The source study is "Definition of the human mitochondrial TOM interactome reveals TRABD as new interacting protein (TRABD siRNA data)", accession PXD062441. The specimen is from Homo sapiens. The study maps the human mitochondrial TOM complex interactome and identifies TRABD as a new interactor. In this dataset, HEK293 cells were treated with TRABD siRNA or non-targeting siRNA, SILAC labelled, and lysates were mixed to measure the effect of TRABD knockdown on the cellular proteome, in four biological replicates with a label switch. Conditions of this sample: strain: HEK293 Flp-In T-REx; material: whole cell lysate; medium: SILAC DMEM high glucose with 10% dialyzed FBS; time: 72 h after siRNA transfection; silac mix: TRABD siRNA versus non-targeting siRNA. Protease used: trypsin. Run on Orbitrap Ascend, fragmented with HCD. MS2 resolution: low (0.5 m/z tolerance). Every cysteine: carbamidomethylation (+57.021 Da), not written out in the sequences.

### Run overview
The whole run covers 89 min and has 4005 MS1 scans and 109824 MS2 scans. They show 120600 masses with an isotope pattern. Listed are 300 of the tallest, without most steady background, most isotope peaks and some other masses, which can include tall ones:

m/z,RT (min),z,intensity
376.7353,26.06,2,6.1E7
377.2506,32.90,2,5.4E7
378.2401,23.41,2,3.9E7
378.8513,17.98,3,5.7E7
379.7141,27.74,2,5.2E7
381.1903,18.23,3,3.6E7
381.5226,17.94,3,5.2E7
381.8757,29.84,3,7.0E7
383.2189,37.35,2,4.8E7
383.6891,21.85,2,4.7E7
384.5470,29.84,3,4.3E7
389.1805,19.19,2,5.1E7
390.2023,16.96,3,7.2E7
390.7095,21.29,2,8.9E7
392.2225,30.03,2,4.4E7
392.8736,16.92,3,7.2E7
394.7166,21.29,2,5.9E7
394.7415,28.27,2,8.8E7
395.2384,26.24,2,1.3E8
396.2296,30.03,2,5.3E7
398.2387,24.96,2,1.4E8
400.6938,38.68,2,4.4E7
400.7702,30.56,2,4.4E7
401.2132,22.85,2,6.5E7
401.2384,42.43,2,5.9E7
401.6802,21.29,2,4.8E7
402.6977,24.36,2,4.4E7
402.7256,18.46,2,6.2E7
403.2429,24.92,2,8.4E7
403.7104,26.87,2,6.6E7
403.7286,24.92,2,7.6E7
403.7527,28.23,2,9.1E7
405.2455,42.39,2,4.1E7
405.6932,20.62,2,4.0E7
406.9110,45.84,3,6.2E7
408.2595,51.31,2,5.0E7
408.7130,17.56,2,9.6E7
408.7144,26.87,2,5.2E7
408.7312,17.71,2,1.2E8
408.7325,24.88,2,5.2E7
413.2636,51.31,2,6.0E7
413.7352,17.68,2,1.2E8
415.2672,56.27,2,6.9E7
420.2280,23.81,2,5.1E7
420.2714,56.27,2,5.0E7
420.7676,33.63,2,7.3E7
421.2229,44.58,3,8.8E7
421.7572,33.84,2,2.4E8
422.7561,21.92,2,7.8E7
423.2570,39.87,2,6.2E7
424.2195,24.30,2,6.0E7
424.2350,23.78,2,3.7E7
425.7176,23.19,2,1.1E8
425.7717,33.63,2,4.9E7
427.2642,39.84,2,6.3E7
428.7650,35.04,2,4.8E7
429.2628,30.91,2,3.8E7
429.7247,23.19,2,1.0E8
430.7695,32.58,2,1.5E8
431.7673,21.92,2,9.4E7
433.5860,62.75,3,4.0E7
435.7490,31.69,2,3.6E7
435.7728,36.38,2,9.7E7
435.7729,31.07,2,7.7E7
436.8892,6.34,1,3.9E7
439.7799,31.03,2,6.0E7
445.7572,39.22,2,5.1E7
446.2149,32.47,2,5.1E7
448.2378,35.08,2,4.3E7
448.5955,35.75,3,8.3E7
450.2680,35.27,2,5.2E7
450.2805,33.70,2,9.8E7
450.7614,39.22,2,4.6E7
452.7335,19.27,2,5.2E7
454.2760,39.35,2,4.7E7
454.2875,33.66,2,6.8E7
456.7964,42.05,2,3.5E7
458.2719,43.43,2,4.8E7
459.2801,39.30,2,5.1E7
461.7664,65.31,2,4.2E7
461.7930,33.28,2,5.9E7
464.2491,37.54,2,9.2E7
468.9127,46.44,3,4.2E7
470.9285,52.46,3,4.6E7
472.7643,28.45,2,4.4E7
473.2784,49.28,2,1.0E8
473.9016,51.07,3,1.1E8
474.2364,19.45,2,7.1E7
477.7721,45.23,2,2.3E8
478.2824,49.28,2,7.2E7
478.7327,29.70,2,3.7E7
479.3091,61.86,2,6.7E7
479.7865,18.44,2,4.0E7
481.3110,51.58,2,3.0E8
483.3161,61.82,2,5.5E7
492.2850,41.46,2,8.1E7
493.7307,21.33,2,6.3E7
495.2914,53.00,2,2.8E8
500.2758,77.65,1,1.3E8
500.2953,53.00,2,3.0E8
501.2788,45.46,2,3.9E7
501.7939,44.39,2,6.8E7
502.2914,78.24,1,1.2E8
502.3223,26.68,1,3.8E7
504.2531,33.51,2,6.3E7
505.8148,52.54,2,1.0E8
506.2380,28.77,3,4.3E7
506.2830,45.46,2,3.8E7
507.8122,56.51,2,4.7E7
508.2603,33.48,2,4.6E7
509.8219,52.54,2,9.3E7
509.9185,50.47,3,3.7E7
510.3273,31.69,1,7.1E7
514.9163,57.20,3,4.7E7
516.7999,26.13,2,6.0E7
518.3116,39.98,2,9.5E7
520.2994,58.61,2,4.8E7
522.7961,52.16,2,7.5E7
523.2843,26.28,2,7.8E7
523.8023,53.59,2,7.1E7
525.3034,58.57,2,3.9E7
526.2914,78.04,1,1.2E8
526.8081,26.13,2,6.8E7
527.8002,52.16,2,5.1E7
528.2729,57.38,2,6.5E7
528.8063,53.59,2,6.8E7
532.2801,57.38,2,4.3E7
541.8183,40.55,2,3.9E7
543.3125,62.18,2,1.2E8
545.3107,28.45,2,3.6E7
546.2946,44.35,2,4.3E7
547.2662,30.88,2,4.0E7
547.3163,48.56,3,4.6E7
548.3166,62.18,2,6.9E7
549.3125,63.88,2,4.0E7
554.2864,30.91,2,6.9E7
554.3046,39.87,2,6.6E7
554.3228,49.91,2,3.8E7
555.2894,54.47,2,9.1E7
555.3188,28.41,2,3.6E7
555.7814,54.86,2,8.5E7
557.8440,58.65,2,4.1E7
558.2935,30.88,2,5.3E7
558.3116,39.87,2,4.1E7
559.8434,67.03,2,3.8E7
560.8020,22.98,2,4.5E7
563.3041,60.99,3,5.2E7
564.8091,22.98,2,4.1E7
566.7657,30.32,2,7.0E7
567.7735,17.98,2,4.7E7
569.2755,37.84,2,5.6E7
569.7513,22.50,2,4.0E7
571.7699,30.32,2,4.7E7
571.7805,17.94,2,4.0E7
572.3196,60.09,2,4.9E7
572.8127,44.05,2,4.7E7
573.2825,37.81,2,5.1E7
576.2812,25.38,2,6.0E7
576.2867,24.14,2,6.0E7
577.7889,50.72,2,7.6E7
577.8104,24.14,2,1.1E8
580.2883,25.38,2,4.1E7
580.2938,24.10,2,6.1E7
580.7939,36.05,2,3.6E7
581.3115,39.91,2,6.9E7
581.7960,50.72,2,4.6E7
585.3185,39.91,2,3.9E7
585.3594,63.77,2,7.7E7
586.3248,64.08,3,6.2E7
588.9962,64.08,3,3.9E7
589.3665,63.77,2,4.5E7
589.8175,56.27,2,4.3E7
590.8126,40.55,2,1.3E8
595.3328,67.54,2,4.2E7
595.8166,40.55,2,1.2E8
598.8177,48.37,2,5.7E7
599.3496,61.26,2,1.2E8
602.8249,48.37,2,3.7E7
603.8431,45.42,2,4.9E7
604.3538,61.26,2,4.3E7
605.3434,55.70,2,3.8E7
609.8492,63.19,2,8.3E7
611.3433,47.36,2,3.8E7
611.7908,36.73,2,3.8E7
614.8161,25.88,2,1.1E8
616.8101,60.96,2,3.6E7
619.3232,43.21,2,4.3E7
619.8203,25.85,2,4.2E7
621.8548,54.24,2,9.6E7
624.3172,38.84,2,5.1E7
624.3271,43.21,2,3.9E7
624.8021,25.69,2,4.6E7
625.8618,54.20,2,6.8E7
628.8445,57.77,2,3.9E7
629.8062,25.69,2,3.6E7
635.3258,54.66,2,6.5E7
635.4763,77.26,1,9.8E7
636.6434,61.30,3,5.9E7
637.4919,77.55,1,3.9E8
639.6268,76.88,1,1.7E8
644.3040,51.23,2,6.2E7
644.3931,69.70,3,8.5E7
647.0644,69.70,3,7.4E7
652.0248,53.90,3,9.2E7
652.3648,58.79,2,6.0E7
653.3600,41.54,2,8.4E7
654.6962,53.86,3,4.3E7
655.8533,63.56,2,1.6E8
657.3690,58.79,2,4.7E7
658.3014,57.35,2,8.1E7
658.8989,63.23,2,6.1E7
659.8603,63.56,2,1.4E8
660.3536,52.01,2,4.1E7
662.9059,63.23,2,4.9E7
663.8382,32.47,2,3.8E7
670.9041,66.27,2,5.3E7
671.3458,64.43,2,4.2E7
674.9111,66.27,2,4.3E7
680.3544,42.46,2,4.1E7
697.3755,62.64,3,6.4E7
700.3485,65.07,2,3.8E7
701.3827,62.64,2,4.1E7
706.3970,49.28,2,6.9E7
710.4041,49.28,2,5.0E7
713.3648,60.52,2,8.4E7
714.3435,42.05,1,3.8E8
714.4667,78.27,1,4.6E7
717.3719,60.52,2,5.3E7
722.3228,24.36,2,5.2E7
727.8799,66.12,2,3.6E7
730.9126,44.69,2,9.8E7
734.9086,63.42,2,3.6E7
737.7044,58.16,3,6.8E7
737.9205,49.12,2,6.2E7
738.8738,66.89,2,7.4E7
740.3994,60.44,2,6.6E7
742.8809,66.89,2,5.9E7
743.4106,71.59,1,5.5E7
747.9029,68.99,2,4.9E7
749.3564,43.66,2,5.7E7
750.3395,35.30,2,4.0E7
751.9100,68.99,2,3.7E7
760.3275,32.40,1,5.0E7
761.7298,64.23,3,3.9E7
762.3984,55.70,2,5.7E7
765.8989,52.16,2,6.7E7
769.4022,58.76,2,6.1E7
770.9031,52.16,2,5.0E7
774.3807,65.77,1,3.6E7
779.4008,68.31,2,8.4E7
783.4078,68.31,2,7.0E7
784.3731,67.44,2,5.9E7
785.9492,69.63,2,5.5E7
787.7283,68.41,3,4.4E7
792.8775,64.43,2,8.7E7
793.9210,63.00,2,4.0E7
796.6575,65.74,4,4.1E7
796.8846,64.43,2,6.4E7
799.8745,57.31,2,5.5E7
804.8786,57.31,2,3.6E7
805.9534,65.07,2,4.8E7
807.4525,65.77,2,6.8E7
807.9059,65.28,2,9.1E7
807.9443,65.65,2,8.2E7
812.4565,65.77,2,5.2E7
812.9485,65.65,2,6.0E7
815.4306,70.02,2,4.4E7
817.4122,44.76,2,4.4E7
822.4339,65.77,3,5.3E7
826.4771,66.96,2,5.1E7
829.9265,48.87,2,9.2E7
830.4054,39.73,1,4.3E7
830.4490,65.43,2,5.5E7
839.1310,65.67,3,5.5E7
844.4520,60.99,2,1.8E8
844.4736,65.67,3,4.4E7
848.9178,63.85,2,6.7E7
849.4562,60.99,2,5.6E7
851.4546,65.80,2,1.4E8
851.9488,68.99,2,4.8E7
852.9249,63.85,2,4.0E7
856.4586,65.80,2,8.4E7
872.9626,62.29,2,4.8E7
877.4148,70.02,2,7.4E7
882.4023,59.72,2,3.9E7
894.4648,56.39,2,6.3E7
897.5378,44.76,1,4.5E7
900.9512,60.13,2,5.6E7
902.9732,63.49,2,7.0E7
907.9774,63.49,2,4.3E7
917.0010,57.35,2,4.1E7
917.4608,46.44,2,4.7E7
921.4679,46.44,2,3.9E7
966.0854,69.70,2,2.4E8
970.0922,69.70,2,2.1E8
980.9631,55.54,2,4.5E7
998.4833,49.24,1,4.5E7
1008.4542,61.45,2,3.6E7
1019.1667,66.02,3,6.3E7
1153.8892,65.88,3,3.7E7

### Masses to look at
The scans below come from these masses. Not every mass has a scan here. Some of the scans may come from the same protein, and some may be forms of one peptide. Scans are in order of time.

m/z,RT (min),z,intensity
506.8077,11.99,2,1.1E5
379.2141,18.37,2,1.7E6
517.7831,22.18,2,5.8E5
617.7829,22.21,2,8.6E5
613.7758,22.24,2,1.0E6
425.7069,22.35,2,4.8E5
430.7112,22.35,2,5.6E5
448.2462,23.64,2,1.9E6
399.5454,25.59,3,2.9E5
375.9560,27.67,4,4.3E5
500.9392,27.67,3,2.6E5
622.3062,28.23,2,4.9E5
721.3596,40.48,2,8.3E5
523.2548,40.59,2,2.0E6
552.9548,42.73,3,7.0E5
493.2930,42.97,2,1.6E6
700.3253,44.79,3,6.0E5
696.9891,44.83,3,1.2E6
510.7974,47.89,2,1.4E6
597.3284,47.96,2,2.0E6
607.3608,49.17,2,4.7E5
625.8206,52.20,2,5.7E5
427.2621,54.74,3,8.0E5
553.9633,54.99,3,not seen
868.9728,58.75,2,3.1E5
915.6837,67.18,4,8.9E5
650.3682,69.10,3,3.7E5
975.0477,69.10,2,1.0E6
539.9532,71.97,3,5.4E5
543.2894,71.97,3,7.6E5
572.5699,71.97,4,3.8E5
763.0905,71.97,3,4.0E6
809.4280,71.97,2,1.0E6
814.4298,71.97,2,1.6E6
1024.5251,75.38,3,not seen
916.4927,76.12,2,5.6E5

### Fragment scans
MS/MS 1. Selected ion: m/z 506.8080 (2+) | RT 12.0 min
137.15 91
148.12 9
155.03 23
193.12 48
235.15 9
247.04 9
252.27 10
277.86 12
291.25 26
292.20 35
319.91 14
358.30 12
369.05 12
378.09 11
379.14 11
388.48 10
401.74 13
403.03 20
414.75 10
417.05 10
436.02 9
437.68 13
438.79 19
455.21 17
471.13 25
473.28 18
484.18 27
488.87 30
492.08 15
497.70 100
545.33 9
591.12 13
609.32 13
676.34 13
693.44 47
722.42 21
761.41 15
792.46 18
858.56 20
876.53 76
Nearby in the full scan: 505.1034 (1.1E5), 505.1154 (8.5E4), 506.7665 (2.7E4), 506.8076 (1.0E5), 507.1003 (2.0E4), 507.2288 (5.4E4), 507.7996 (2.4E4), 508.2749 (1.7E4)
Peak assignments: y1 +K(+8) = 155.03; y2 +K(+8) = 291.25; y6 = 761.41; y7 +D = 876.53; y7 2+ = 438.79; b5 = 609.32; b6 +L = 722.42; b7 +K(+8) = 858.56; y1-H2O = 137.15; b2-NH3 = 235.15; b2 or y4 2+ = 252.27; parent-H2O 2+ = 497.70
Potential peptides:
1. K(+8)DEEVLK(+8)K(+8)	99%
Source protein: Spliceosome RNA helicase DDX39B (DDX39B, Q13838) (or a close relative)

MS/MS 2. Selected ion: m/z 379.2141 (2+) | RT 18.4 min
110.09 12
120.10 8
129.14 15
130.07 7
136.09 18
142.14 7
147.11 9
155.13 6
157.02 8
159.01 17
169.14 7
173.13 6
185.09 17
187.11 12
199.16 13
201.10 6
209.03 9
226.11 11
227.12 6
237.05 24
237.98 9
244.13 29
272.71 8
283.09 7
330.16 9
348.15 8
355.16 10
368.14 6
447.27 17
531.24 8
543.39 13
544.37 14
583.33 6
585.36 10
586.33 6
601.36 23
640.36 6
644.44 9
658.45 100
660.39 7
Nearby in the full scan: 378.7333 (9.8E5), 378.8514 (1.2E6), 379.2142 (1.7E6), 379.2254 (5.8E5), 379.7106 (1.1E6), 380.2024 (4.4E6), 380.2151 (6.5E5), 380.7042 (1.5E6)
Peak assignments: y1 +R(+10) = 185.09; y2 +Y = 348.15; y3 +V = 447.27; y4 +P = 544.37; y4 2+ = 272.71; y5 +G = 601.36; y6 +G = 658.45; b2 +VG = 157.02; y2-H2O = 330.16; y5-H2O = 583.33; y6-H2O = 640.36; a2 = 129.14; a4 = 283.09; imm(Y) = 136.09
Potential peptides:
1. VGGPVYR(+10)	99%
Source protein: Phosphoribosylformylglycinamidine synthase (PFAS, O15067)

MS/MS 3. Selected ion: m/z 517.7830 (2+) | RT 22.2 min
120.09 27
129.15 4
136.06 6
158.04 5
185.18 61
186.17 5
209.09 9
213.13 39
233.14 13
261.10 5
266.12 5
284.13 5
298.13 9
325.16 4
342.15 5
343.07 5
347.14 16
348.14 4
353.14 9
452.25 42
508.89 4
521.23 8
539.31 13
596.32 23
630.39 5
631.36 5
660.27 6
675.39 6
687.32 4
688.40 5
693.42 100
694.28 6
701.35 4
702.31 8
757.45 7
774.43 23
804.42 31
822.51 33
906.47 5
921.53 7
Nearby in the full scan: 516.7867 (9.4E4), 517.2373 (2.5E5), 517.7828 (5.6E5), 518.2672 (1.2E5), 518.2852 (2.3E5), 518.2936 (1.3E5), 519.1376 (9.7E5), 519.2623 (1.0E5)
Peak assignments: y2 +EK(+8) = 284.13; y4 +PA = 452.25; y5 +S = 539.31; y6 +G = 596.32; y7 +P = 693.42; y7 2+ = 347.14; y8 +E = 822.51; y9 +V = 921.53; b2 +LV = 213.13; b3 +E = 342.15; y2-H2O = 266.12; y5-H2O = 521.23; y7-H2O = 675.39; y8-H2O = 804.42; b3-NH3 = 325.16; a2 = 185.18; parent-H2O 2+ = 508.89; y7 isotope = 694.28
Potential peptides:
1. LVEPGSPAEK(+8)	99%
Source protein: Na(+)/H(+) exchange regulatory cofactor NHE-RF1 (NHERF1, O14745)

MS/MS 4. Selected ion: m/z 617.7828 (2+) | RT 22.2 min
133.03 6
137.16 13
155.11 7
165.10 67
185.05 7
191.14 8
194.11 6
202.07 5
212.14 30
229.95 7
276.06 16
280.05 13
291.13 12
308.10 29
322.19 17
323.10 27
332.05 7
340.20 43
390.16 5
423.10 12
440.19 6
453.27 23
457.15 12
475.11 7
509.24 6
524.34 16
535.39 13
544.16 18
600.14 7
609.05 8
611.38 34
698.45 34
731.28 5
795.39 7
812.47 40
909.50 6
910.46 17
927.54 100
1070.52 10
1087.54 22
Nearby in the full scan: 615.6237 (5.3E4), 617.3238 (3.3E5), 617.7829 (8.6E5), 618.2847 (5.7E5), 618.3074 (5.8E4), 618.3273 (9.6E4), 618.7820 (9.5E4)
Peak assignments: y1 +K(+8) = 155.11; y2 +G = 212.14; y3 +Q = 340.20; y4 +I = 453.27; y5 +A = 524.34; y6 +S = 611.38; y7 +S = 698.45; y8 +N = 812.47; y9 +D = 927.54; y10 +C = 1087.54; y10 2+ = 544.16; b2 +FC = 308.10; b3 +D = 423.10; y1-H2O = 137.16; y2-H2O = 194.11; y3-H2O = 322.19; y3-NH3 = 323.10; y8-NH3 = 795.39; y9-H2O = 909.50; y9-NH3 = 910.46; y10-NH3 = 1070.52; y10-H2O 2+ = 535.39; b2-NH3 = 291.13; a2 = 280.05; a4 = 509.24
Potential peptides:
1. FCDNSSAIQGK(+8)	99%
Source protein: Phosphoribosylformylglycinamidine synthase (PFAS, O15067)

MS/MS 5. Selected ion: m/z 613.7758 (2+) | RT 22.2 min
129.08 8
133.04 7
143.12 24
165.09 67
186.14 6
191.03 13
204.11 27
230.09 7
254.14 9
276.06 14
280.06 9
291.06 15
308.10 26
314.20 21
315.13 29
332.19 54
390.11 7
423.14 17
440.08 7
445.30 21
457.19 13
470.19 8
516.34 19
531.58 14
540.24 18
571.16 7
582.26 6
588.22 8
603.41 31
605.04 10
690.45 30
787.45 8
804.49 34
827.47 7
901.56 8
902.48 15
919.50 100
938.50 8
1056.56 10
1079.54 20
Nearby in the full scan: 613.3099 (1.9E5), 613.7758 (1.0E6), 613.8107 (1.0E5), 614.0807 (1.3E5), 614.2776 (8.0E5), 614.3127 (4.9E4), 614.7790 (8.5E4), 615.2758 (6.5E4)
Compared with scan 4, the neutral mass is about 8.01 Da lighter. Shared peaks include that scan's b2 and b3. Shifted by that mass: scan 4's y2 to 204.11, y3 to 332.19, y4 to 445.30, y5 to 516.34, y6 to 603.41.
Peak assignments: y2 +GK = 204.11; y3 +Q = 332.19; y4 +I = 445.30; y5 +A = 516.34; y6 +S = 603.41; y7 +S = 690.45; y8 +N = 804.49; y9 +D = 919.50; y10 +C = 1079.54; y10 2+ = 540.24; b2 +FC = 308.10; b3 +D = 423.14; y1-H2O = 129.08; y2-H2O = 186.14; y3-H2O = 314.20; y3-NH3 = 315.13; y8-NH3 = 787.45; y9-H2O = 901.56; y9-NH3 = 902.48; b2-NH3 = 291.06; a2 = 280.06; parent-H2O 2+ = 605.04
Potential peptides:
1. FCDNSSAIQGK	99%
Source protein: Phosphoribosylformylglycinamidine synthase (PFAS, O15067)

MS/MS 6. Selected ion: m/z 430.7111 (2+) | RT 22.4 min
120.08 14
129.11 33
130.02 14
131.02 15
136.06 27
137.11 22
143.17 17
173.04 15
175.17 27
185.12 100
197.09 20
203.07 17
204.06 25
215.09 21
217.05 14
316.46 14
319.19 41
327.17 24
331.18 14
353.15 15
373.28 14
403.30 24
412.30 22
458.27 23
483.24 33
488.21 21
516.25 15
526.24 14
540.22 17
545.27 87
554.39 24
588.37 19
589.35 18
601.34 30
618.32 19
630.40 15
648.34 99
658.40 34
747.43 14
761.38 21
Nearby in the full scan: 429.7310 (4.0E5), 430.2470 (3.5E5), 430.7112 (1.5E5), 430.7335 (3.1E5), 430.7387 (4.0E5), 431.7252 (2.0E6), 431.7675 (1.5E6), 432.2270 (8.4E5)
Peak assignments: y1 +R(+10) = 185.12; y3 +AA = 327.17; y4 +M = 458.27; y5 +S = 545.27; y6 +L = 658.40; y7 2+ +S = 373.28; b2 +DS = 203.07; b4 +LS = 403.30; b5-H2O = 516.25; a2 = 175.17
Potential peptides:
1. DSLSMAAR(+10)	99%
Source protein: Phosphoribosylformylglycinamidine synthase (PFAS, O15067)

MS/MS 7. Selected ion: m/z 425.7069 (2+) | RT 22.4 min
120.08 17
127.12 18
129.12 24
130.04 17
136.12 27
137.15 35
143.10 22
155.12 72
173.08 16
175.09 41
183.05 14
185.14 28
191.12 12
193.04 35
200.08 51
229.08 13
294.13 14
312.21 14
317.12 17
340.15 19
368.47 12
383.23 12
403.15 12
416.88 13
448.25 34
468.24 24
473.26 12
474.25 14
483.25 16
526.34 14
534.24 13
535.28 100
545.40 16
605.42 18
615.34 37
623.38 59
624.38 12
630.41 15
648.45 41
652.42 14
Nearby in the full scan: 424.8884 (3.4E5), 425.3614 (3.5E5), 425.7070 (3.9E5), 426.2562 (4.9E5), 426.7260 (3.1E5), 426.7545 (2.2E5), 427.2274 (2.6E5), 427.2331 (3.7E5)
Against scan 6, this peptide measures about 10.01 Da lighter. Shared peaks include scan 6's b4. Moved by the same mass, divided by the ion's charge: scan 6's y3 to 317.12, y4 to 448.25, y5 to 535.28, y6 to 648.45, y7 2+ to 368.47.
Peak assignments: y3 +AAR = 317.12; y4 +M = 448.25; y5 +S = 535.28; y6 +L = 648.45; y7 2+ +S = 368.47; b4 = 403.15; b5 +M = 534.24; b6 +A = 605.42; y2-NH3 = 229.08; b2-H2O = 185.14; y1 or a2 = 175.09; parent-H2O 2+ = 416.88
Potential peptides:
1. DSLSMAAR	99%
Source protein: Phosphoribosylformylglycinamidine synthase (PFAS, O15067)

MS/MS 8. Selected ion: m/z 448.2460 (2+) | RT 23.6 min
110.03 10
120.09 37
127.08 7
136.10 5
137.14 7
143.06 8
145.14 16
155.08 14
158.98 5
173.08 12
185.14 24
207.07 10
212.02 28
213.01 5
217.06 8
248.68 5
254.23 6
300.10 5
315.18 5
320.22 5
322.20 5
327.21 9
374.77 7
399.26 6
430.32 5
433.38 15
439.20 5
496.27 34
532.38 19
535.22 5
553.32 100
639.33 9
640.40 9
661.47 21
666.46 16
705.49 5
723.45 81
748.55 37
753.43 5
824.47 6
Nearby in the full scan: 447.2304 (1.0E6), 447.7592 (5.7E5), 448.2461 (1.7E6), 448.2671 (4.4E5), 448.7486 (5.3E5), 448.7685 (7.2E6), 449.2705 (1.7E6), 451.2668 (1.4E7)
Peak assignments: y1 +R(+10) = 185.14; y2 +D = 300.10; y3 +V = 399.26; y4 +P = 496.27; y4 2+ = 248.68; y5 +G = 553.32; y6 +L = 666.46; y7 +G = 723.45; y8 +T = 824.47; b2 +AT = 173.08; y5-H2O = 535.22; y7-H2O = 705.49; b2-H2O = 155.08; b3-H2O = 212.02; a2 = 145.14; a4 = 315.18; parent-H2O 2+ = 439.20
Potential peptides:
1. ATGLGPVDR(+10)	99%
Source protein: Phosphoribosylformylglycinamidine synthase (PFAS, O15067)

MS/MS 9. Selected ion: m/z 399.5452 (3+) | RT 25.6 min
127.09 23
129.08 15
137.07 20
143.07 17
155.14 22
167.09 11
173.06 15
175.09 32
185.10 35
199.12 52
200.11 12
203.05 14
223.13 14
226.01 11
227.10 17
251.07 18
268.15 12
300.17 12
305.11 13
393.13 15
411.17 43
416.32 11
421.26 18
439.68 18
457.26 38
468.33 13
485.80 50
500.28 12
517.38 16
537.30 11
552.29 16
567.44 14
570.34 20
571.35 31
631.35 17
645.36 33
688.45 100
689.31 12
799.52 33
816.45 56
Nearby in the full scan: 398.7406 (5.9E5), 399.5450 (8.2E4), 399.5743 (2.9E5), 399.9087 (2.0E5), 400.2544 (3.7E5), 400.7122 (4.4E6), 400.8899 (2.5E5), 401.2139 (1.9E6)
Peak assignments: y1 +R(+10) = 185.10; y3 +PE = 411.17; y5 +PH = 645.36; b2 +HL = 251.07; b4 +AV = 421.26; b5 +M = 552.29; y1-H2O = 167.09; b6-H2O = 631.35; a2 = 223.13
Potential peptides:
1. HLAVMPHPER(+10)	99%
Source protein: Phosphoribosylformylglycinamidine synthase (PFAS, O15067)

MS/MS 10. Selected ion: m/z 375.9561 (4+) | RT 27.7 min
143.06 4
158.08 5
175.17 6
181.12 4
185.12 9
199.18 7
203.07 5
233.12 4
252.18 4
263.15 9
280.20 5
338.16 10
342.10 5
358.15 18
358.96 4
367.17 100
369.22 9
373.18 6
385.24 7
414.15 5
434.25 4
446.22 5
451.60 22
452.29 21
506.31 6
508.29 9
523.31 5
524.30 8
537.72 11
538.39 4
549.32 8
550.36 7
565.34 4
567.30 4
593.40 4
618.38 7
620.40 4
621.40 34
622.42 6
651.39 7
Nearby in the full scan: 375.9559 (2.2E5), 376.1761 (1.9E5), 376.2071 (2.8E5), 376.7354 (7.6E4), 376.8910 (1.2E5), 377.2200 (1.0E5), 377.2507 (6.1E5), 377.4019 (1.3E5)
Peak assignments: y1 +R(+10) = 185.12; y3 +PS = 369.22; y6 2+ +PTR(+10) = 367.17; y9 2+ +PED = 537.72; y11 3+ +LR(+10) = 452.29; b4 = 524.30; b4 2+ = 263.15; y5-H2O = 618.38; y6-H2O 2+ = 358.15; b4-H2O = 506.31; a2 = 233.12
Potential peptides:
1. FLR(+10)PEDPTR(+10)PSR(+10)	98%
Source protein: Phosphoribosylformylglycinamidine synthase (PFAS, O15067)

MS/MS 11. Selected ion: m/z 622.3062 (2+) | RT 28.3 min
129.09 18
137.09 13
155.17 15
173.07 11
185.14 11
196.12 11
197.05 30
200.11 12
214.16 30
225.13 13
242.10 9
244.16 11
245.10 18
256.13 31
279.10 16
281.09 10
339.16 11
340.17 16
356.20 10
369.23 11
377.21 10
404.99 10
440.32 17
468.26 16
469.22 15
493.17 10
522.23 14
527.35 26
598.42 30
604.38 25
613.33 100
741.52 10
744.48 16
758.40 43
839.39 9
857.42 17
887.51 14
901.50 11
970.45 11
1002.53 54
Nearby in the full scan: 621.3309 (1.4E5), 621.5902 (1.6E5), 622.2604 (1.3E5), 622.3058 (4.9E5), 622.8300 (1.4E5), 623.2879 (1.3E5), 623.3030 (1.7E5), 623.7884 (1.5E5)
Peak assignments: y1 +K(+8) = 155.17; y2 +T = 256.13; y3 +I = 369.23; y4 +A = 440.32; y5 +S = 527.35; y6 +A = 598.42; y7 +C = 758.40; y8 +E = 887.51; y9 +D = 1002.53; b2 +QL = 242.10; y1-H2O = 137.09; b2-NH3 = 225.13; b3-H2O = 339.16; b3-NH3 = 340.17; b4-H2O = 468.26; b8-H2O = 857.42; b9-H2O = 970.45; a2 = 214.16; parent-H2O 2+ = 613.33
Potential peptides:
1. QLDECASAITK(+8)	99%
Source protein: Structural maintenance of chromosomes protein 4 (SMC4, Q9NTJ3)

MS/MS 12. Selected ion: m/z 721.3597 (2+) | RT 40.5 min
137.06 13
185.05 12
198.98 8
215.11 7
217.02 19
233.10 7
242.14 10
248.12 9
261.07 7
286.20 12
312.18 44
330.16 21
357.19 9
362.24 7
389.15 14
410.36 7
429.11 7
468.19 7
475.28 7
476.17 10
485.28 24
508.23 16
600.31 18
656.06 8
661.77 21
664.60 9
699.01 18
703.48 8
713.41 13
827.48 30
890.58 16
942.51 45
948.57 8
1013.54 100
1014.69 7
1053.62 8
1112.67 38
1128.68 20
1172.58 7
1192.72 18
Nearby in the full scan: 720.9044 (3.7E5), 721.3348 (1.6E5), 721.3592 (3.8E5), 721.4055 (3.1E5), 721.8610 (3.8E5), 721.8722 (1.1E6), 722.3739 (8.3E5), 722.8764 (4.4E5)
Peak assignments: y1 +R(+10) = 185.05; y2 +T = 286.20; y3 +A = 357.19; y4 +Q = 485.28; y5 +D = 600.31; y6 +L = 713.41; y7 +N = 827.48; y8 +D = 942.51; y9 +A = 1013.54; y10 +V = 1112.67; b2 +DT = 217.02; b3 +L = 330.16; b4 +V = 429.11; y4-NH3 = 468.19; b2-H2O = 198.98; b3-H2O = 312.18; y9 isotope = 1014.69
Potential peptides:
1. DTLVADNLDQATR(+10)	99%
Source protein: Structural maintenance of chromosomes protein 4 (SMC4, Q9NTJ3)

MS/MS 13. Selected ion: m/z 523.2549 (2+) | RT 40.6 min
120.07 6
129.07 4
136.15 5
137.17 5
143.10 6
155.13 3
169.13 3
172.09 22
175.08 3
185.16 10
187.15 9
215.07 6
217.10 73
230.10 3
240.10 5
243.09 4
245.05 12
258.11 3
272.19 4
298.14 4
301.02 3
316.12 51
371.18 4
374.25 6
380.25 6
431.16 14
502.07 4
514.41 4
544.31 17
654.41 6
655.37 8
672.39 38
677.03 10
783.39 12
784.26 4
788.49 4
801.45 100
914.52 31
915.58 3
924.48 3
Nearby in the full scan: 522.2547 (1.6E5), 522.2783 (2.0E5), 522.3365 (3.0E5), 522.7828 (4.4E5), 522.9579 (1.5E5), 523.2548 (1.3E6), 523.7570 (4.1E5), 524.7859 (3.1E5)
Peak assignments: y1 +R(+10) = 185.16; y2 +M = 316.12; y3 +D = 431.16; y4 +L = 544.31; y5 +Q = 672.39; y6 +E = 801.45; y7 +L = 914.52; b2 +ML = 245.05; b3 +E = 374.25; y2-H2O = 298.14; y5-H2O = 654.41; y5-NH3 = 655.37; y6-H2O = 783.39; a2 = 217.10; parent-H2O 2+ = 514.41; y6-H2O isotope = 784.26; y7 isotope = 915.58
Potential peptides:
1. MLEQLDMR(+10)	99%
Source protein: Spliceosome RNA helicase DDX39B (DDX39B, Q13838) (or a close relative)

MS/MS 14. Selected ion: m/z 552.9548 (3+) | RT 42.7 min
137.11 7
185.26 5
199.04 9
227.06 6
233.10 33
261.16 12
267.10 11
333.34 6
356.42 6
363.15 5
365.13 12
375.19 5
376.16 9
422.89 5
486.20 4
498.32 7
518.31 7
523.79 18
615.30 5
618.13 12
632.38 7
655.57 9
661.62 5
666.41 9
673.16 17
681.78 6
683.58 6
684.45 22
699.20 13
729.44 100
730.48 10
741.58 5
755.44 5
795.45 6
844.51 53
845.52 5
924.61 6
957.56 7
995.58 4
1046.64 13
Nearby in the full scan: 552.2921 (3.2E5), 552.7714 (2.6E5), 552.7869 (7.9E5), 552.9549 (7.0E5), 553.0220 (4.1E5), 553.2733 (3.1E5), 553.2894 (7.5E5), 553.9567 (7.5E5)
Peak assignments: y1 +R(+10) = 185.26; y4 +TTV = 486.20; y6 +PT = 684.45; y9 +PEK(+8) = 1046.64; y9 2+ = 523.79; y11 2+ +GM = 618.13; y12 2+ +Q = 681.78; y13 2+ +F = 755.44; y6-H2O = 666.41; a2 or y2-NH3 = 267.10; y12-H2O 2+ or y12-NH3 2+ = 673.16
Potential peptides:
1. FFQGMPEK(+8)PTTTVR(+10)	99%
Source protein: DNA mismatch repair protein Msh2 (MSH2, P43246)

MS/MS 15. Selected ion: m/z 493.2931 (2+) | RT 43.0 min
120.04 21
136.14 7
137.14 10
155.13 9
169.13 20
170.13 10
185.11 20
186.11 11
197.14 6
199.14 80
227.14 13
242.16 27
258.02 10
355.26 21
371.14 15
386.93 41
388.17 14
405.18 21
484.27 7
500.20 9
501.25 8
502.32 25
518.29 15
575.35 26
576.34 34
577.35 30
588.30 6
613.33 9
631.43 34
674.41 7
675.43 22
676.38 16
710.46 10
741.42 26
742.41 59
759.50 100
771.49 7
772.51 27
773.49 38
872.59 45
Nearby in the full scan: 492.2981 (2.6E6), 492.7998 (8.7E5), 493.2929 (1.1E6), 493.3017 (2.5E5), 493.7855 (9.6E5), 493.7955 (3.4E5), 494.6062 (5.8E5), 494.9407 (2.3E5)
Peak assignments: y1 +K(+8) = 155.13; y2 +S = 242.16; y4 +FL = 502.32; y5 +E = 631.43; y6 +Q = 759.50; y7 +I = 872.59; b2 +II = 227.14; y1-H2O = 137.14; y6-H2O = 741.42; a2 = 199.14; b3 or y3 = 355.26; b5-H2O or y5-H2O = 613.33; imm(F) = 120.04
Potential peptides:
1. IIQEFLSK(+8)	99%
Source protein: DNA mismatch repair protein Msh2 (MSH2, P43246)

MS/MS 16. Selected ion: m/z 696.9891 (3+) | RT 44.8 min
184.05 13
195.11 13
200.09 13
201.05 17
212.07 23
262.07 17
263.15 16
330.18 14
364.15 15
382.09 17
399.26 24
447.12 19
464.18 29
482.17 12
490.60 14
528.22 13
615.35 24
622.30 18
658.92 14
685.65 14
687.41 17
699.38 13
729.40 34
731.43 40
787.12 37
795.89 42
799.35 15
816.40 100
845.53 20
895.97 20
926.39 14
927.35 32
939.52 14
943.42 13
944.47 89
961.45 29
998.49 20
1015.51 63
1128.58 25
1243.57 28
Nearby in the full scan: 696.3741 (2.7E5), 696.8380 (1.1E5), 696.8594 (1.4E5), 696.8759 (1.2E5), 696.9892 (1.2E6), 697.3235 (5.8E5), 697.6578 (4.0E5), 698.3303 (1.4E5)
Peak assignments: y2 +SR = 262.07; y3 +H = 399.26; y4 +E = 528.22; y5 +S = 615.35; y6 +N = 729.40; y7 +S = 816.40; y8 +Q = 944.47; y9 +A = 1015.51; y10 +L = 1128.58; y11 +D = 1243.57; y11 2+ = 622.30; y13 2+ +AF = 731.43; y14 2+ +E = 795.89; y15 2+ +V = 845.53; y16 2+ +T = 895.97; y17 2+ +S = 939.52; b2 +NP = 212.07; b7 = 699.38; b9 +FD = 961.45; y7-NH3 = 799.35; y8-H2O = 926.39; y9-NH3 = 998.49; y14-H2O 2+ = 787.12; b2-NH3 = 195.11; b9-H2O = 943.42; a2 = 184.05; b5-NH3 or y13-H2O 3+ = 482.17
Potential peptides:
1. NPSTVEAFDLAQSNSEHSR	99%
Source protein: Phosphoribosylformylglycinamidine synthase (PFAS, O15067)

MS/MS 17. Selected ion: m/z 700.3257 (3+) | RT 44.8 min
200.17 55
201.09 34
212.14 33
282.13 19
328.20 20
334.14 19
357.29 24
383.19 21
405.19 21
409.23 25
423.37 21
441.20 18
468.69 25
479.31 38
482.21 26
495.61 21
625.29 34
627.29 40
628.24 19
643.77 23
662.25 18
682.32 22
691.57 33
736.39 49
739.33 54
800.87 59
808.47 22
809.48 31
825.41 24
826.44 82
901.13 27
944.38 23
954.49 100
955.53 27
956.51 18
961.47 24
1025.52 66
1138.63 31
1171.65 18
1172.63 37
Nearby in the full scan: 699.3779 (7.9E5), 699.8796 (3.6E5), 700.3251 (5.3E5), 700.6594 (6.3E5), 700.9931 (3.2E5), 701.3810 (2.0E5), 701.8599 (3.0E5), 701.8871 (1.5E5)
Against scan 16, this peptide measures about 10.01 Da heavier. Shared peaks include that scan's b2 and b9. Shifted by that mass: scan 16's y3 to 409.23, y5 to 625.29, y6 to 739.33, y7 to 826.44, y8 to 954.49.
Peak assignments: y3 +HSR(+10) = 409.23; y5 +SE = 625.29; y6 +N = 739.33; y7 +S = 826.44; y8 +Q = 954.49; y9 +A = 1025.52; y10 +L = 1138.63; y11 2+ +D = 627.29; y13 2+ +AF = 736.39; y14 2+ +E = 800.87; y16 2+ +TV = 901.13; y17 2+ +S = 944.38; b2 +NP = 212.14; b9 = 961.47; y7-H2O = 808.47; b3-NH3 = 282.13; b4-NH3 = 383.19; b5-NH3 = 482.21; b7-NH3 = 682.32; y8 isotope = 955.53
Potential peptides:
1. NPSTVEAFDLAQSNSEHSR(+10)	99%
Source protein: Phosphoribosylformylglycinamidine synthase (PFAS, O15067)

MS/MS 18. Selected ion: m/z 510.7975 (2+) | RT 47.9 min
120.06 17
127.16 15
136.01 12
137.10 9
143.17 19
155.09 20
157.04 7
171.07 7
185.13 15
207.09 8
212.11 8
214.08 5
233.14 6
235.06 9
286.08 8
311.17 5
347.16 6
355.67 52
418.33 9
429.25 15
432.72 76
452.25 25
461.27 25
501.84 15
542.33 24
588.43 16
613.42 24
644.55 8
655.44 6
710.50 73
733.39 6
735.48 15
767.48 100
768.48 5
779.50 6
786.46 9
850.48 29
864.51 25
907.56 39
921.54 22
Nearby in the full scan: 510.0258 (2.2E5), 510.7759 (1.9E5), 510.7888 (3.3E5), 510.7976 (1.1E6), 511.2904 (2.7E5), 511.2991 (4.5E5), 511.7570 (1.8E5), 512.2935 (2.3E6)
Peak assignments: y1 +R(+10) = 185.13; y3 +ML = 429.25; y4 +L = 542.33; y5 +A = 613.42; y6 +P = 710.50; y6 2+ = 355.67; y7 +G = 767.48; y8 +P = 864.51; y8 2+ = 432.72; y9 +G = 921.54; b2 +VG = 157.04; b4 +PG = 311.17; b6-H2O or y9 2+ = 461.27; parent-H2O 2+ = 501.84; y7 isotope = 768.48
Potential peptides:
1. VGPGPALMLR(+10)	99%
Source protein: Phosphoribosylformylglycinamidine synthase (PFAS, O15067)

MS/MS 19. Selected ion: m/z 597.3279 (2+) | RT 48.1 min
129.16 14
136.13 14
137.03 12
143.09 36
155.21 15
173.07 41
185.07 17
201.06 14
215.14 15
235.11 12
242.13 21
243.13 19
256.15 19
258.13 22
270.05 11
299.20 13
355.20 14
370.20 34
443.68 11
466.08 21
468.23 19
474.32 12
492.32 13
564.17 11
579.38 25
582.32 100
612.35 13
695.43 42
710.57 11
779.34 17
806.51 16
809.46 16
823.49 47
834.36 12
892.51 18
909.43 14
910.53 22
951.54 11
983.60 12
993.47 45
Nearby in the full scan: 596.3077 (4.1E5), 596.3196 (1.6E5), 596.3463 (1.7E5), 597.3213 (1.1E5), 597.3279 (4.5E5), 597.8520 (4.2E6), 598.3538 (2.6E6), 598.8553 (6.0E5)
Peak assignments: y1 +R(+10) = 185.07; y3 +GQ = 370.20; y5 +PD = 582.32; y6 +L = 695.43; y7 +Q = 823.49; y9 +GL = 993.47; b2 +SL = 201.06; b3 +G = 258.13; b6 +LQL = 612.35; y4-NH3 = 468.23; a2 = 173.07
Potential peptides:
1. SLGLQLPDGQR(+10)	99%
Source protein: Phosphoribosylformylglycinamidine synthase (PFAS, O15067)

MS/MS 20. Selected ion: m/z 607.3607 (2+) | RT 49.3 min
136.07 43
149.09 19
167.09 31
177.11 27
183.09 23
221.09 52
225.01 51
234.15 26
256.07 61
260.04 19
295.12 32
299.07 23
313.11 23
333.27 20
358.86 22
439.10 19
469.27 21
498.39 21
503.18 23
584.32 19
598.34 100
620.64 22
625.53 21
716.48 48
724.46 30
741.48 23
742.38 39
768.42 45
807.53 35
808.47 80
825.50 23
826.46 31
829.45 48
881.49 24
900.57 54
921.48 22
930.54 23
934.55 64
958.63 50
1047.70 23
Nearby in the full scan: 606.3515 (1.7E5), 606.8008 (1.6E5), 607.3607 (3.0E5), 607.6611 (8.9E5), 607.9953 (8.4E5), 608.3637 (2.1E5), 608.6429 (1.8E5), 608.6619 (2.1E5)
Peak assignments: y2 +AR(+10) = 256.07; y4 +LE = 498.39; y6 +PE = 724.46; y8 +PI = 934.55; y9 +I = 1047.70; b6 = 716.48; b6 2+ = 358.86; b7 +L = 829.45; b8 +E = 958.63; y1-H2O = 167.09; parent-H2O 2+ = 598.34
Potential peptides:
1. R(+10)IPIPELEAR(+10)	99%
Source protein: Mitochondrial-processing peptidase subunit beta (PMPCB, O75439)

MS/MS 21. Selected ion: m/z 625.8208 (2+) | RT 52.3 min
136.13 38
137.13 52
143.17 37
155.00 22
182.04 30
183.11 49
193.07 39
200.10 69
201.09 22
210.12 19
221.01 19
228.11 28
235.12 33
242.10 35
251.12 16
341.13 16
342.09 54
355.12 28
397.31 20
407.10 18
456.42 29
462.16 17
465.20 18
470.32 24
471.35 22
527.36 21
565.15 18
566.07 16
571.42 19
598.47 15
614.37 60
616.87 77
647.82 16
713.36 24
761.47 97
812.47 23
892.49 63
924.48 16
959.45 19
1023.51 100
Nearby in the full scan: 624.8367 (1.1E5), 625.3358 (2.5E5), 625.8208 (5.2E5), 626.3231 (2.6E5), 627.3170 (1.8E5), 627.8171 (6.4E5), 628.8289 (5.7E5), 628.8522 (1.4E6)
Peak assignments: y1 +K(+8) = 155.00; y2 +S = 242.10; y3 +L = 355.12; y4 +T = 456.42; y5 +A = 527.36; y6 +S = 614.37; y7 +F = 761.47; y8 +M = 892.49; y9 +M = 1023.51; b2 +QV = 228.11; y1-H2O = 137.13; b2-H2O = 210.12; b3-H2O = 341.13; b3-NH3 = 342.09; a2 = 200.10; a4 = 462.16; parent-H2O 2+ = 616.87
Potential peptides:
1. QVMMFSATLSK(+8)	99%
Source protein: Spliceosome RNA helicase DDX39B (DDX39B, Q13838)

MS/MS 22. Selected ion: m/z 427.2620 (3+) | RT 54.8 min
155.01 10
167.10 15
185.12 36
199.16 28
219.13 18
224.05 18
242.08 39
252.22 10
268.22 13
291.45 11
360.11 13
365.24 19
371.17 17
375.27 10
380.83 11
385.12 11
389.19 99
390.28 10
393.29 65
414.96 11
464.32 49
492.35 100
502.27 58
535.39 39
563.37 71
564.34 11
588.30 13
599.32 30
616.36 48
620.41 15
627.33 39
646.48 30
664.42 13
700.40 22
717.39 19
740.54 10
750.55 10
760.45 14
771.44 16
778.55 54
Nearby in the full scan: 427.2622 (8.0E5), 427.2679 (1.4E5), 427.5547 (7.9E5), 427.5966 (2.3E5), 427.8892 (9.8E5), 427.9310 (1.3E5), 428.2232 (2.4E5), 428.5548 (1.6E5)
Peak assignments: y1 +R(+10) = 185.12; y2 +G = 242.08; y3 +F = 389.19; y4 +L = 502.27; y5 +N = 616.36; y6 +T = 717.39; b3 +R(+10)IL = 393.29; b4 +V = 492.35; b5 +A = 563.37; b6 +T = 664.42; b7 +N = 778.55; y1-H2O = 167.10; y3-H2O = 371.17; y5-NH3 = 599.32; y6-NH3 = 700.40; y7-NH3 = 771.44; b3-H2O = 375.27; b7-H2O = 760.45; b7-H2O 2+ = 380.83; a2 = 252.22; a3 = 365.24; y3 isotope = 390.28; b5 isotope = 564.34
Potential peptides:
1. R(+10)ILVATNLFGR(+10)	99%
Source protein: Spliceosome RNA helicase DDX39B (DDX39B, Q13838) (or a close relative)

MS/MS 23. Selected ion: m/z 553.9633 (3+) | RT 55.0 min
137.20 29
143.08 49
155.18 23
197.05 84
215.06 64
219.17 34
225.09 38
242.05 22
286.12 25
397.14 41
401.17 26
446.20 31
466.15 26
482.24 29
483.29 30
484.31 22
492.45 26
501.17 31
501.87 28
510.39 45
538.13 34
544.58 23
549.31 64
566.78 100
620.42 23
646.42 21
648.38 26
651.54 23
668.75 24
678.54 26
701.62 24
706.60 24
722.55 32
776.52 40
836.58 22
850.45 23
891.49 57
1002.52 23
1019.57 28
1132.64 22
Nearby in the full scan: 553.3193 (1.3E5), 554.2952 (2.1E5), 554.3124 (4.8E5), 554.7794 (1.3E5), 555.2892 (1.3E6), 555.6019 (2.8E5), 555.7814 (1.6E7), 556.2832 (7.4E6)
Peak assignments: y1 +K(+8) = 155.18; y4 +NIT = 483.29; y4 2+ = 242.05; y5 +H = 620.42; y7 +GV = 776.52; y8 +D = 891.49; y8 2+ = 446.20; y9 +Q = 1019.57; y9 2+ = 510.39; y10 +I = 1132.64; y10 2+ = 566.78; b12 2+ = 646.42; y1-H2O = 137.20; y4-NH3 = 466.15; y9-NH3 = 1002.52; b2-H2O = 225.09; b4-H2O = 397.14; a2 = 215.06
Potential peptides:
1. ELDGIIQDGVHNITK(+8)	99%
Source protein: ATP-dependent RNA helicase SUPV3L1, mitochondrial (SUPV3L1, Q8IYB8)

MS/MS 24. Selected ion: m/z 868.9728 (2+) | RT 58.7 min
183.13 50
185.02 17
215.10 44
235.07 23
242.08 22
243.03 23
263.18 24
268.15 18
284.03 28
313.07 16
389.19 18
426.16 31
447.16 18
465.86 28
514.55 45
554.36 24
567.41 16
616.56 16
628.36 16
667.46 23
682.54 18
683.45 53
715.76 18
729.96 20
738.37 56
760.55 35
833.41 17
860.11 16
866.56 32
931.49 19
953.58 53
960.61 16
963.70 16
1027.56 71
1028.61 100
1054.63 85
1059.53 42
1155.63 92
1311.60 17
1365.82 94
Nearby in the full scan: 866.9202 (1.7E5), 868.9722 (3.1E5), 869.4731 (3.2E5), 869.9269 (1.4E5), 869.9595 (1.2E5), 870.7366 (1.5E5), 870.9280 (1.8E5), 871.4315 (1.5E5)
Peak assignments: y1 +R(+10) = 185.02; y2 +G = 242.08; y3 +A = 313.07; y4 +I = 426.16; y5 +Q = 554.36; y6 +L = 667.46; y7 +A = 738.37; y8 +Q = 866.56; y9 +S = 953.58; y10 +T = 1054.63; y11 +T = 1155.63; y13 +PI = 1365.82; b2 +EL = 243.03; b12 = 1311.60; a2 = 215.10; b6 or y13 2+ = 683.45; parent-H2O 2+ = 860.11
Potential peptides:
1. ELEPITTSQALQIAGR(+10)	99%
Source protein: ATP-dependent RNA helicase SUPV3L1, mitochondrial (SUPV3L1, Q8IYB8)

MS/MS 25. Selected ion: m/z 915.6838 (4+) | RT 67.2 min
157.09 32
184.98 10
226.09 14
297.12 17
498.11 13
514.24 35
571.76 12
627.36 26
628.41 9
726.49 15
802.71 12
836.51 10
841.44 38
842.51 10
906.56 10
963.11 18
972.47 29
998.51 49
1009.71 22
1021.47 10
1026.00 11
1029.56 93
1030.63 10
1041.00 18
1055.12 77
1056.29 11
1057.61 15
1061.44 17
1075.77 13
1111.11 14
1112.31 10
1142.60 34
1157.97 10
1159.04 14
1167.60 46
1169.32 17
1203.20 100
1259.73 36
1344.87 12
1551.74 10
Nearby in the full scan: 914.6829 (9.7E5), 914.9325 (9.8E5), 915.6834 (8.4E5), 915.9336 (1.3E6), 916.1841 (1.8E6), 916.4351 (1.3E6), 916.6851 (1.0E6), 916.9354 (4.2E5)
Peak assignments: y2 +AK(+8) = 226.09; y4 +CQ = 514.24; y5 +L = 627.36; y6 +V = 726.49; y7 +D = 841.44; y8 +M = 972.47; y9 +G = 1029.56; y10 +L = 1142.60; y10 2+ = 571.76; b17 2+ = 998.51; b18 2+ +I = 1055.12; b20 2+ +PQ = 1167.60; b21 2+ +A = 1203.20; b21 3+ = 802.71; b22 2+ +I = 1259.73; b24 2+ +LG = 1344.87; b31 3+ = 1169.32; a2 = 157.09; y14 or b14-H2O = 1551.74; y5 isotope = 628.41; y7 isotope = 842.51; y9 isotope = 1030.63
Potential peptides:
1. AIVDCGFEHPSEVQHECIPQAILGMDVLCQAK(+8)	90%
Source protein: Spliceosome RNA helicase DDX39B (DDX39B, Q13838) (or a close relative)

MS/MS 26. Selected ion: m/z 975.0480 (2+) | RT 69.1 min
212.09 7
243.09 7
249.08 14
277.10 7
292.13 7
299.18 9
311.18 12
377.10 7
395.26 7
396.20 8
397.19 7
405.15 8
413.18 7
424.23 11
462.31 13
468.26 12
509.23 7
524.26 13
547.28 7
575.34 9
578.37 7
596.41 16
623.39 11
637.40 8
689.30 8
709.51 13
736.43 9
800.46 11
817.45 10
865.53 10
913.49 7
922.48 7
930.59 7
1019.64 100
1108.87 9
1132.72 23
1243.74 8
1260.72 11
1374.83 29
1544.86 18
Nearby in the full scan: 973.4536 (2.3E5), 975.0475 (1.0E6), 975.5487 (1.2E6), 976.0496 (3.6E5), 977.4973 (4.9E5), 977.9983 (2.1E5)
Peak assignments: y4 = 468.26; y5 +Q = 596.41; y6 +I = 709.51; y8 +NV = 922.48; y9 +P = 1019.64; y10 +L = 1132.72; y11 +Q = 1260.72; y12 +N = 1374.83; y14 +GI = 1544.86; b2 +LY = 277.10; b3 +Q = 405.15; b4 +G = 462.31; b5 +I = 575.34; b6 +N = 689.30; b7 +Q = 817.45; b8 +L = 930.59; y5-H2O = 578.37; y11-NH3 = 1243.74; b7-NH3 = 800.46; b8-NH3 = 913.49; a2 = 249.08; a3 = 377.10; a5 = 547.28
Potential peptides:
1. LYQGINQLPNVIQALEK(+8)	99%
Source protein: DNA mismatch repair protein Msh2 (MSH2, P43246)

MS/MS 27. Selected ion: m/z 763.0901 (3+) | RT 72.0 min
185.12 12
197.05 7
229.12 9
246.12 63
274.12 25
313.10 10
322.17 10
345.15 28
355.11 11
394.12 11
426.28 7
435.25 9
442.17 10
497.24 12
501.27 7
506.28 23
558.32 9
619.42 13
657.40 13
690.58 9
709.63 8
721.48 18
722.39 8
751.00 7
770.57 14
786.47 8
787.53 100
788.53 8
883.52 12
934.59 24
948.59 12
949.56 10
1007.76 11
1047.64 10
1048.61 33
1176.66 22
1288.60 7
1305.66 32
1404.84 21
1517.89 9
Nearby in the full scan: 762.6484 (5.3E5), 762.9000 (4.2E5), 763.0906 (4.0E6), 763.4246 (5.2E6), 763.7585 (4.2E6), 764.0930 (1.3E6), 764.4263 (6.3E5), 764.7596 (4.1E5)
Peak assignments: y1 +R(+10) = 185.12; y2 +H = 322.17; y3 +I = 435.25; y4 +A = 506.28; y5 +I = 619.42; y6 +A = 690.58; y7 +P = 787.53; y8 +F = 934.59; y9 +N = 1048.61; y10 +Q = 1176.66; y11 +E = 1305.66; y12 +V = 1404.84; y13 +L = 1517.89; y18 2+ = 1007.76; b2 +CI = 274.12; b3 +A = 345.15; b6 +LAQ = 657.40; b8 +LL = 883.52; y11-NH3 = 1288.60; a2 = 246.12; a5 = 501.27; b7 or y7-NH3 = 770.57; y7 isotope = 788.53
Potential peptides:
1. CIALAQLLVEQNFPAIAIHR(+10)	99%
Source protein: Spliceosome RNA helicase DDX39B (DDX39B, Q13838)

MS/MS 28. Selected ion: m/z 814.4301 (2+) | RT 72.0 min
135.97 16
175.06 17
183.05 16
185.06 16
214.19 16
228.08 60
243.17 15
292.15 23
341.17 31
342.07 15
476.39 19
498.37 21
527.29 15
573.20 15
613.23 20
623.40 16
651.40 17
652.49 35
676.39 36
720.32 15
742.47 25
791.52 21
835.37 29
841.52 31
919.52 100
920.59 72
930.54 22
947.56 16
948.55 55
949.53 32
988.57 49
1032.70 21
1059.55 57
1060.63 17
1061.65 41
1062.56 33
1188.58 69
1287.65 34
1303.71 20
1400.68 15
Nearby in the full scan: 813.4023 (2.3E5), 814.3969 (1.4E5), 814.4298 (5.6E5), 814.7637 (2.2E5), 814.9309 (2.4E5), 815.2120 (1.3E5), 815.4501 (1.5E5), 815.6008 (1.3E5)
Peak assignments: y1 +R(+10) = 185.06; y4 +AEL = 498.37; y5 +D = 613.23; y6 +E = 742.47; y7 +V = 841.52; y8 +F = 988.57; y9 +A = 1059.55; y10 +E = 1188.58; y11 +V = 1287.65; y12 +L = 1400.68; b2 +LN = 228.08; b3 +L = 341.17; b6-NH3 = 623.40; y9 isotope = 1060.63
Potential peptides:
1. LNLVEAFVEDAELR(+10)	99%
Source protein: DNA mismatch repair protein Msh2 (MSH2, P43246)

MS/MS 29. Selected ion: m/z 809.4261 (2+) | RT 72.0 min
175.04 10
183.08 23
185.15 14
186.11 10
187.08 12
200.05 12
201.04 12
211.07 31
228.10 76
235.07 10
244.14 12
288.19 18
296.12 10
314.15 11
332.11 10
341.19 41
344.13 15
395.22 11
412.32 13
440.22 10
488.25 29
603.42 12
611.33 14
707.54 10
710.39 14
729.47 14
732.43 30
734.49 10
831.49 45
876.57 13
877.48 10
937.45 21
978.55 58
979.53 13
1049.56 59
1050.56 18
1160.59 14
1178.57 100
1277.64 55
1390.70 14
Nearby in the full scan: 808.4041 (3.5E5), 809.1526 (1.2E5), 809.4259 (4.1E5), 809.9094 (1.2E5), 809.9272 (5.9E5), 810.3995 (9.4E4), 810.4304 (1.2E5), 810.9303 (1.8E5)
Against scan 28, this peptide measures about 10.01 Da lighter. The peaks in common include that scan's b2 and b3. Shifted by that mass: that scan's y1 to 175.04, y4 to 488.25, y5 to 603.42, y6 to 732.43, y7 to 831.49.
Peak assignments: y1 +R = 175.04; y2 +L = 288.19; y4 +AE = 488.25; y5 +D = 603.42; y6 +E = 732.43; y7 +V = 831.49; y8 +F = 978.55; y9 +A = 1049.56; y10 +E = 1178.57; y11 +V = 1277.64; y12 +L = 1390.70; b2 +LN = 228.10; b3 +L = 341.19; b4 +V = 440.22; y10-H2O = 1160.59; b2-NH3 = 211.07; a2 = 200.05; a4 = 412.32; y8 isotope = 979.53; y9 isotope = 1050.56
Potential peptides:
1. LNLVEAFVEDAELR	99%
Source protein: DNA mismatch repair protein Msh2 (MSH2, P43246)

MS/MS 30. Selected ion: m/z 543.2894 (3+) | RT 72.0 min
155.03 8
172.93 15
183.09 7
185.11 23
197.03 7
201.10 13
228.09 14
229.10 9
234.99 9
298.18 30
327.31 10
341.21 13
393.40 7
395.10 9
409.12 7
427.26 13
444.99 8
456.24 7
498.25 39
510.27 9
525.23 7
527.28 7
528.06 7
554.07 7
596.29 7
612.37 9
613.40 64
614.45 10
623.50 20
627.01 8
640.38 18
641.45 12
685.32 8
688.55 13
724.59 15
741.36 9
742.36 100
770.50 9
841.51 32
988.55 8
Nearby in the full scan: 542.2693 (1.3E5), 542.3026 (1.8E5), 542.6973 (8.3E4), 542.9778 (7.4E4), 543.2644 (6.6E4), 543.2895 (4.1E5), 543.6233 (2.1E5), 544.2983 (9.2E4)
The same neutral mass as scan 28, in a different charge state and at about the same time. Recurring here: that scan's b2, b3, y1, y4, y5, y6, y7 and y8.
Peak assignments: y1 +R(+10) = 185.11; y2 +L = 298.18; y3 +E = 427.26; y4 +A = 498.25; y5 +D = 613.40; y6 +E = 742.36; y7 +V = 841.51; y8 +F = 988.55; b2 +LN = 228.09; b3 +L = 341.21; b6 +VEA = 640.38; y5-NH3 = 596.29; a6 = 612.37; y5 isotope = 614.45
Potential peptides:
1. LNLVEAFVEDAELR(+10)	99%
Source protein: DNA mismatch repair protein Msh2 (MSH2, P43246)

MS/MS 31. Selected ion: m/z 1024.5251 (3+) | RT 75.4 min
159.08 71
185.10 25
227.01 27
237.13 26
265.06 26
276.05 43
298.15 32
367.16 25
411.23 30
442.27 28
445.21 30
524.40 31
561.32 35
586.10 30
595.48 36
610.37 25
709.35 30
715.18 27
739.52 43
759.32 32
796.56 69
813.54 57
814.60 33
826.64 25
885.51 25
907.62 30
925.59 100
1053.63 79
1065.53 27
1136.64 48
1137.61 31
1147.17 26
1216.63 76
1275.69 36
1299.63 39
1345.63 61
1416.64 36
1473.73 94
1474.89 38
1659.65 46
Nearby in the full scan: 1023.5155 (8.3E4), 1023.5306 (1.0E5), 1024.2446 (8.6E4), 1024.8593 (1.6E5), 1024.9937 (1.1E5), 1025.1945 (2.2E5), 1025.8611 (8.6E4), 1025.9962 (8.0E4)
Peak assignments: y1 +R(+10) = 185.10; y2 +L = 298.15; y3 +L = 411.23; y4 +L = 524.40; y5 +A = 595.48; y6 +N = 709.35; y7 +S = 796.56; y8 +E = 925.59; y9 +Q = 1053.63; y10 +Y = 1216.63; y11 +E = 1345.63; y12 +A = 1416.64; y13 +G = 1473.73; y14 +W = 1659.65; b2 +FQ = 276.05; b5 +LGD = 561.32; b7 +PT = 759.32; b12 = 1299.63; y8-H2O = 907.62; imm(W) = 159.08; y13 isotope = 1474.89
Potential peptides:
1. FQLGDPTLNALEIWGAEYQESNALLLR(+10)	99%
Source protein: Phosphoribosylformylglycinamidine synthase (PFAS, O15067)

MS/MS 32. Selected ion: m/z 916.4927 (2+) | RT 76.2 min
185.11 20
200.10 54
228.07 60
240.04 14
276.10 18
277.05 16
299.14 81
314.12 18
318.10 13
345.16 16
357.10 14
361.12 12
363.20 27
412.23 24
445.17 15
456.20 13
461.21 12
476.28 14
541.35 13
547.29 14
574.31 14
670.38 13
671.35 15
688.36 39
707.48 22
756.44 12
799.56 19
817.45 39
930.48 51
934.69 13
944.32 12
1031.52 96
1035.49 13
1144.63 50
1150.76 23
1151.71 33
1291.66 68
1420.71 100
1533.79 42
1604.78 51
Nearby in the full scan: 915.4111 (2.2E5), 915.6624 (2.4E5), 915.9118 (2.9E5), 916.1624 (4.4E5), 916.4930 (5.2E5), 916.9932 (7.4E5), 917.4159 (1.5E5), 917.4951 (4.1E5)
Peak assignments: y1 +R(+10) = 185.11; y3 +IF = 445.17; y4 +E = 574.31; y6 +EN = 817.45; y7 +L = 930.48; y8 +T = 1031.52; y9 +L = 1144.63; y10 +F = 1291.66; y11 +E = 1420.71; y12 +I = 1533.79; y13 +A = 1604.78; b2 +NI = 228.07; b3 +A = 299.14; b4 +I = 412.23; b5 +E = 541.35; y2-H2O = 314.12; a2 = 200.10; b6-H2O or y5-H2O = 670.38; b6-NH3 or y5-NH3 = 671.35; y5 or b6 = 688.36
Potential peptides:
1. NIAIEFLTLENEIFR(+10)	99%
Source protein: Structural maintenance of chromosomes protein 4 (SMC4, Q9NTJ3)

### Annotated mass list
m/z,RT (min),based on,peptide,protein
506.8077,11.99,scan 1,K(+8)DEEVLK(+8)K(+8),DDX39B (or a close relative)
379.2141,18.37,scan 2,VGGPVYR(+10),PFAS
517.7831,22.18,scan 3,LVEPGSPAEK(+8),NHERF1
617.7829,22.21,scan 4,FCDNSSAIQGK(+8),PFAS
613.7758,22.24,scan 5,FCDNSSAIQGK,PFAS
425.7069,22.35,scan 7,DSLSMAAR,PFAS
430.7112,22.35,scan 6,DSLSMAAR(+10),PFAS
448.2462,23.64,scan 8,ATGLGPVDR(+10),PFAS
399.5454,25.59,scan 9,HLAVMPHPER(+10),PFAS
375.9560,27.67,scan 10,FLR(+10)PEDPTR(+10)PSR(+10),PFAS
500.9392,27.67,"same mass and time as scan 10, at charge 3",FLR(+10)PEDPTR(+10)PSR(+10),PFAS
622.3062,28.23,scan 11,QLDECASAITK(+8),SMC4
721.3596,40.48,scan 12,DTLVADNLDQATR(+10),SMC4
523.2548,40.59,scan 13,MLEQLDMR(+10),DDX39B (or a close relative)
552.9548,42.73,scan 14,FFQGMPEK(+8)PTTTVR(+10),MSH2
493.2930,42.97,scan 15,IIQEFLSK(+8),MSH2
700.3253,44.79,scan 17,NPSTVEAFDLAQSNSEHSR(+10),PFAS
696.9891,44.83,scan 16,NPSTVEAFDLAQSNSEHSR,PFAS
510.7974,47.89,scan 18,VGPGPALMLR(+10),PFAS
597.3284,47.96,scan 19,SLGLQLPDGQR(+10),PFAS
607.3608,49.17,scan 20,R(+10)IPIPELEAR(+10),PMPCB
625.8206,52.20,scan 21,QVMMFSATLSK(+8),DDX39B
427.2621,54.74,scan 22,R(+10)ILVATNLFGR(+10),DDX39B (or a close relative)
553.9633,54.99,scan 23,ELDGIIQDGVHNITK(+8),SUPV3L1
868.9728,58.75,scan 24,ELEPITTSQALQIAGR(+10),SUPV3L1
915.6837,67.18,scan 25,AIVDCGFEHPSEVQHECIPQAILGMDVLCQAK(+8),DDX39B (or a close relative)
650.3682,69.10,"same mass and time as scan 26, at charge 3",LYQGINQLPNVIQALEK(+8),MSH2
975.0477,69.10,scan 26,LYQGINQLPNVIQALEK(+8),MSH2
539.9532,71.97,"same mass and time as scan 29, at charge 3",LNLVEAFVEDAELR,MSH2
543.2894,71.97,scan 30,LNLVEAFVEDAELR(+10),MSH2
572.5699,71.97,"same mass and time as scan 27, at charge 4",CIALAQLLVEQNFPAIAIHR(+10),DDX39B
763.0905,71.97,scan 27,CIALAQLLVEQNFPAIAIHR(+10),DDX39B
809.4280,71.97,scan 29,LNLVEAFVEDAELR,MSH2
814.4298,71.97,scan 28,LNLVEAFVEDAELR(+10),MSH2
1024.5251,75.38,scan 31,FQLGDPTLNALEIWGAEYQESNALLLR(+10),PFAS
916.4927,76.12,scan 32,NIAIEFLTLENEIFR(+10),SMC4

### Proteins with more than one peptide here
- Scans 1, 13, 21, 22, 25 and 27: 6 peptides of Spliceosome RNA helicase DDX39B (DDX39B, Q13838). These scans cover residues 59-90, 156-163, 201-208, 223-233, 300-319 and 339-349 of its 428 residues. 4 of the peptides could also come from a close relative.
- Scans 2, 4, 5, 6, 7, 8, 9, 10, 16, 17, 18, 19 and 31: 10 peptides of Phosphoribosylformylglycinamidine synthase (PFAS, O15067). These scans cover residues 110-118, 213-231, 269-279, 283-294, 407-417, 452-458, 542-568, 804-811, 1211-1220 and 1291-1300 of its 1338 residues.
- Scans 11, 12 and 32: 3 peptides of Structural maintenance of chromosomes protein 4 (SMC4, Q9NTJ3). These scans cover residues 303-317, 714-726 and 912-922 of its 1288 residues.
- Scans 14, 15, 26, 28, 29 and 30: 4 peptides of DNA mismatch repair protein Msh2 (MSH2, P43246). These scans cover residues 22-35, 360-373, 407-423 and 883-890 of its 934 residues.
- Scans 23 and 24: 2 peptides of ATP-dependent RNA helicase SUPV3L1, mitochondrial (SUPV3L1, Q8IYB8). These scans cover residues 455-470 and 661-675 of its 786 residues.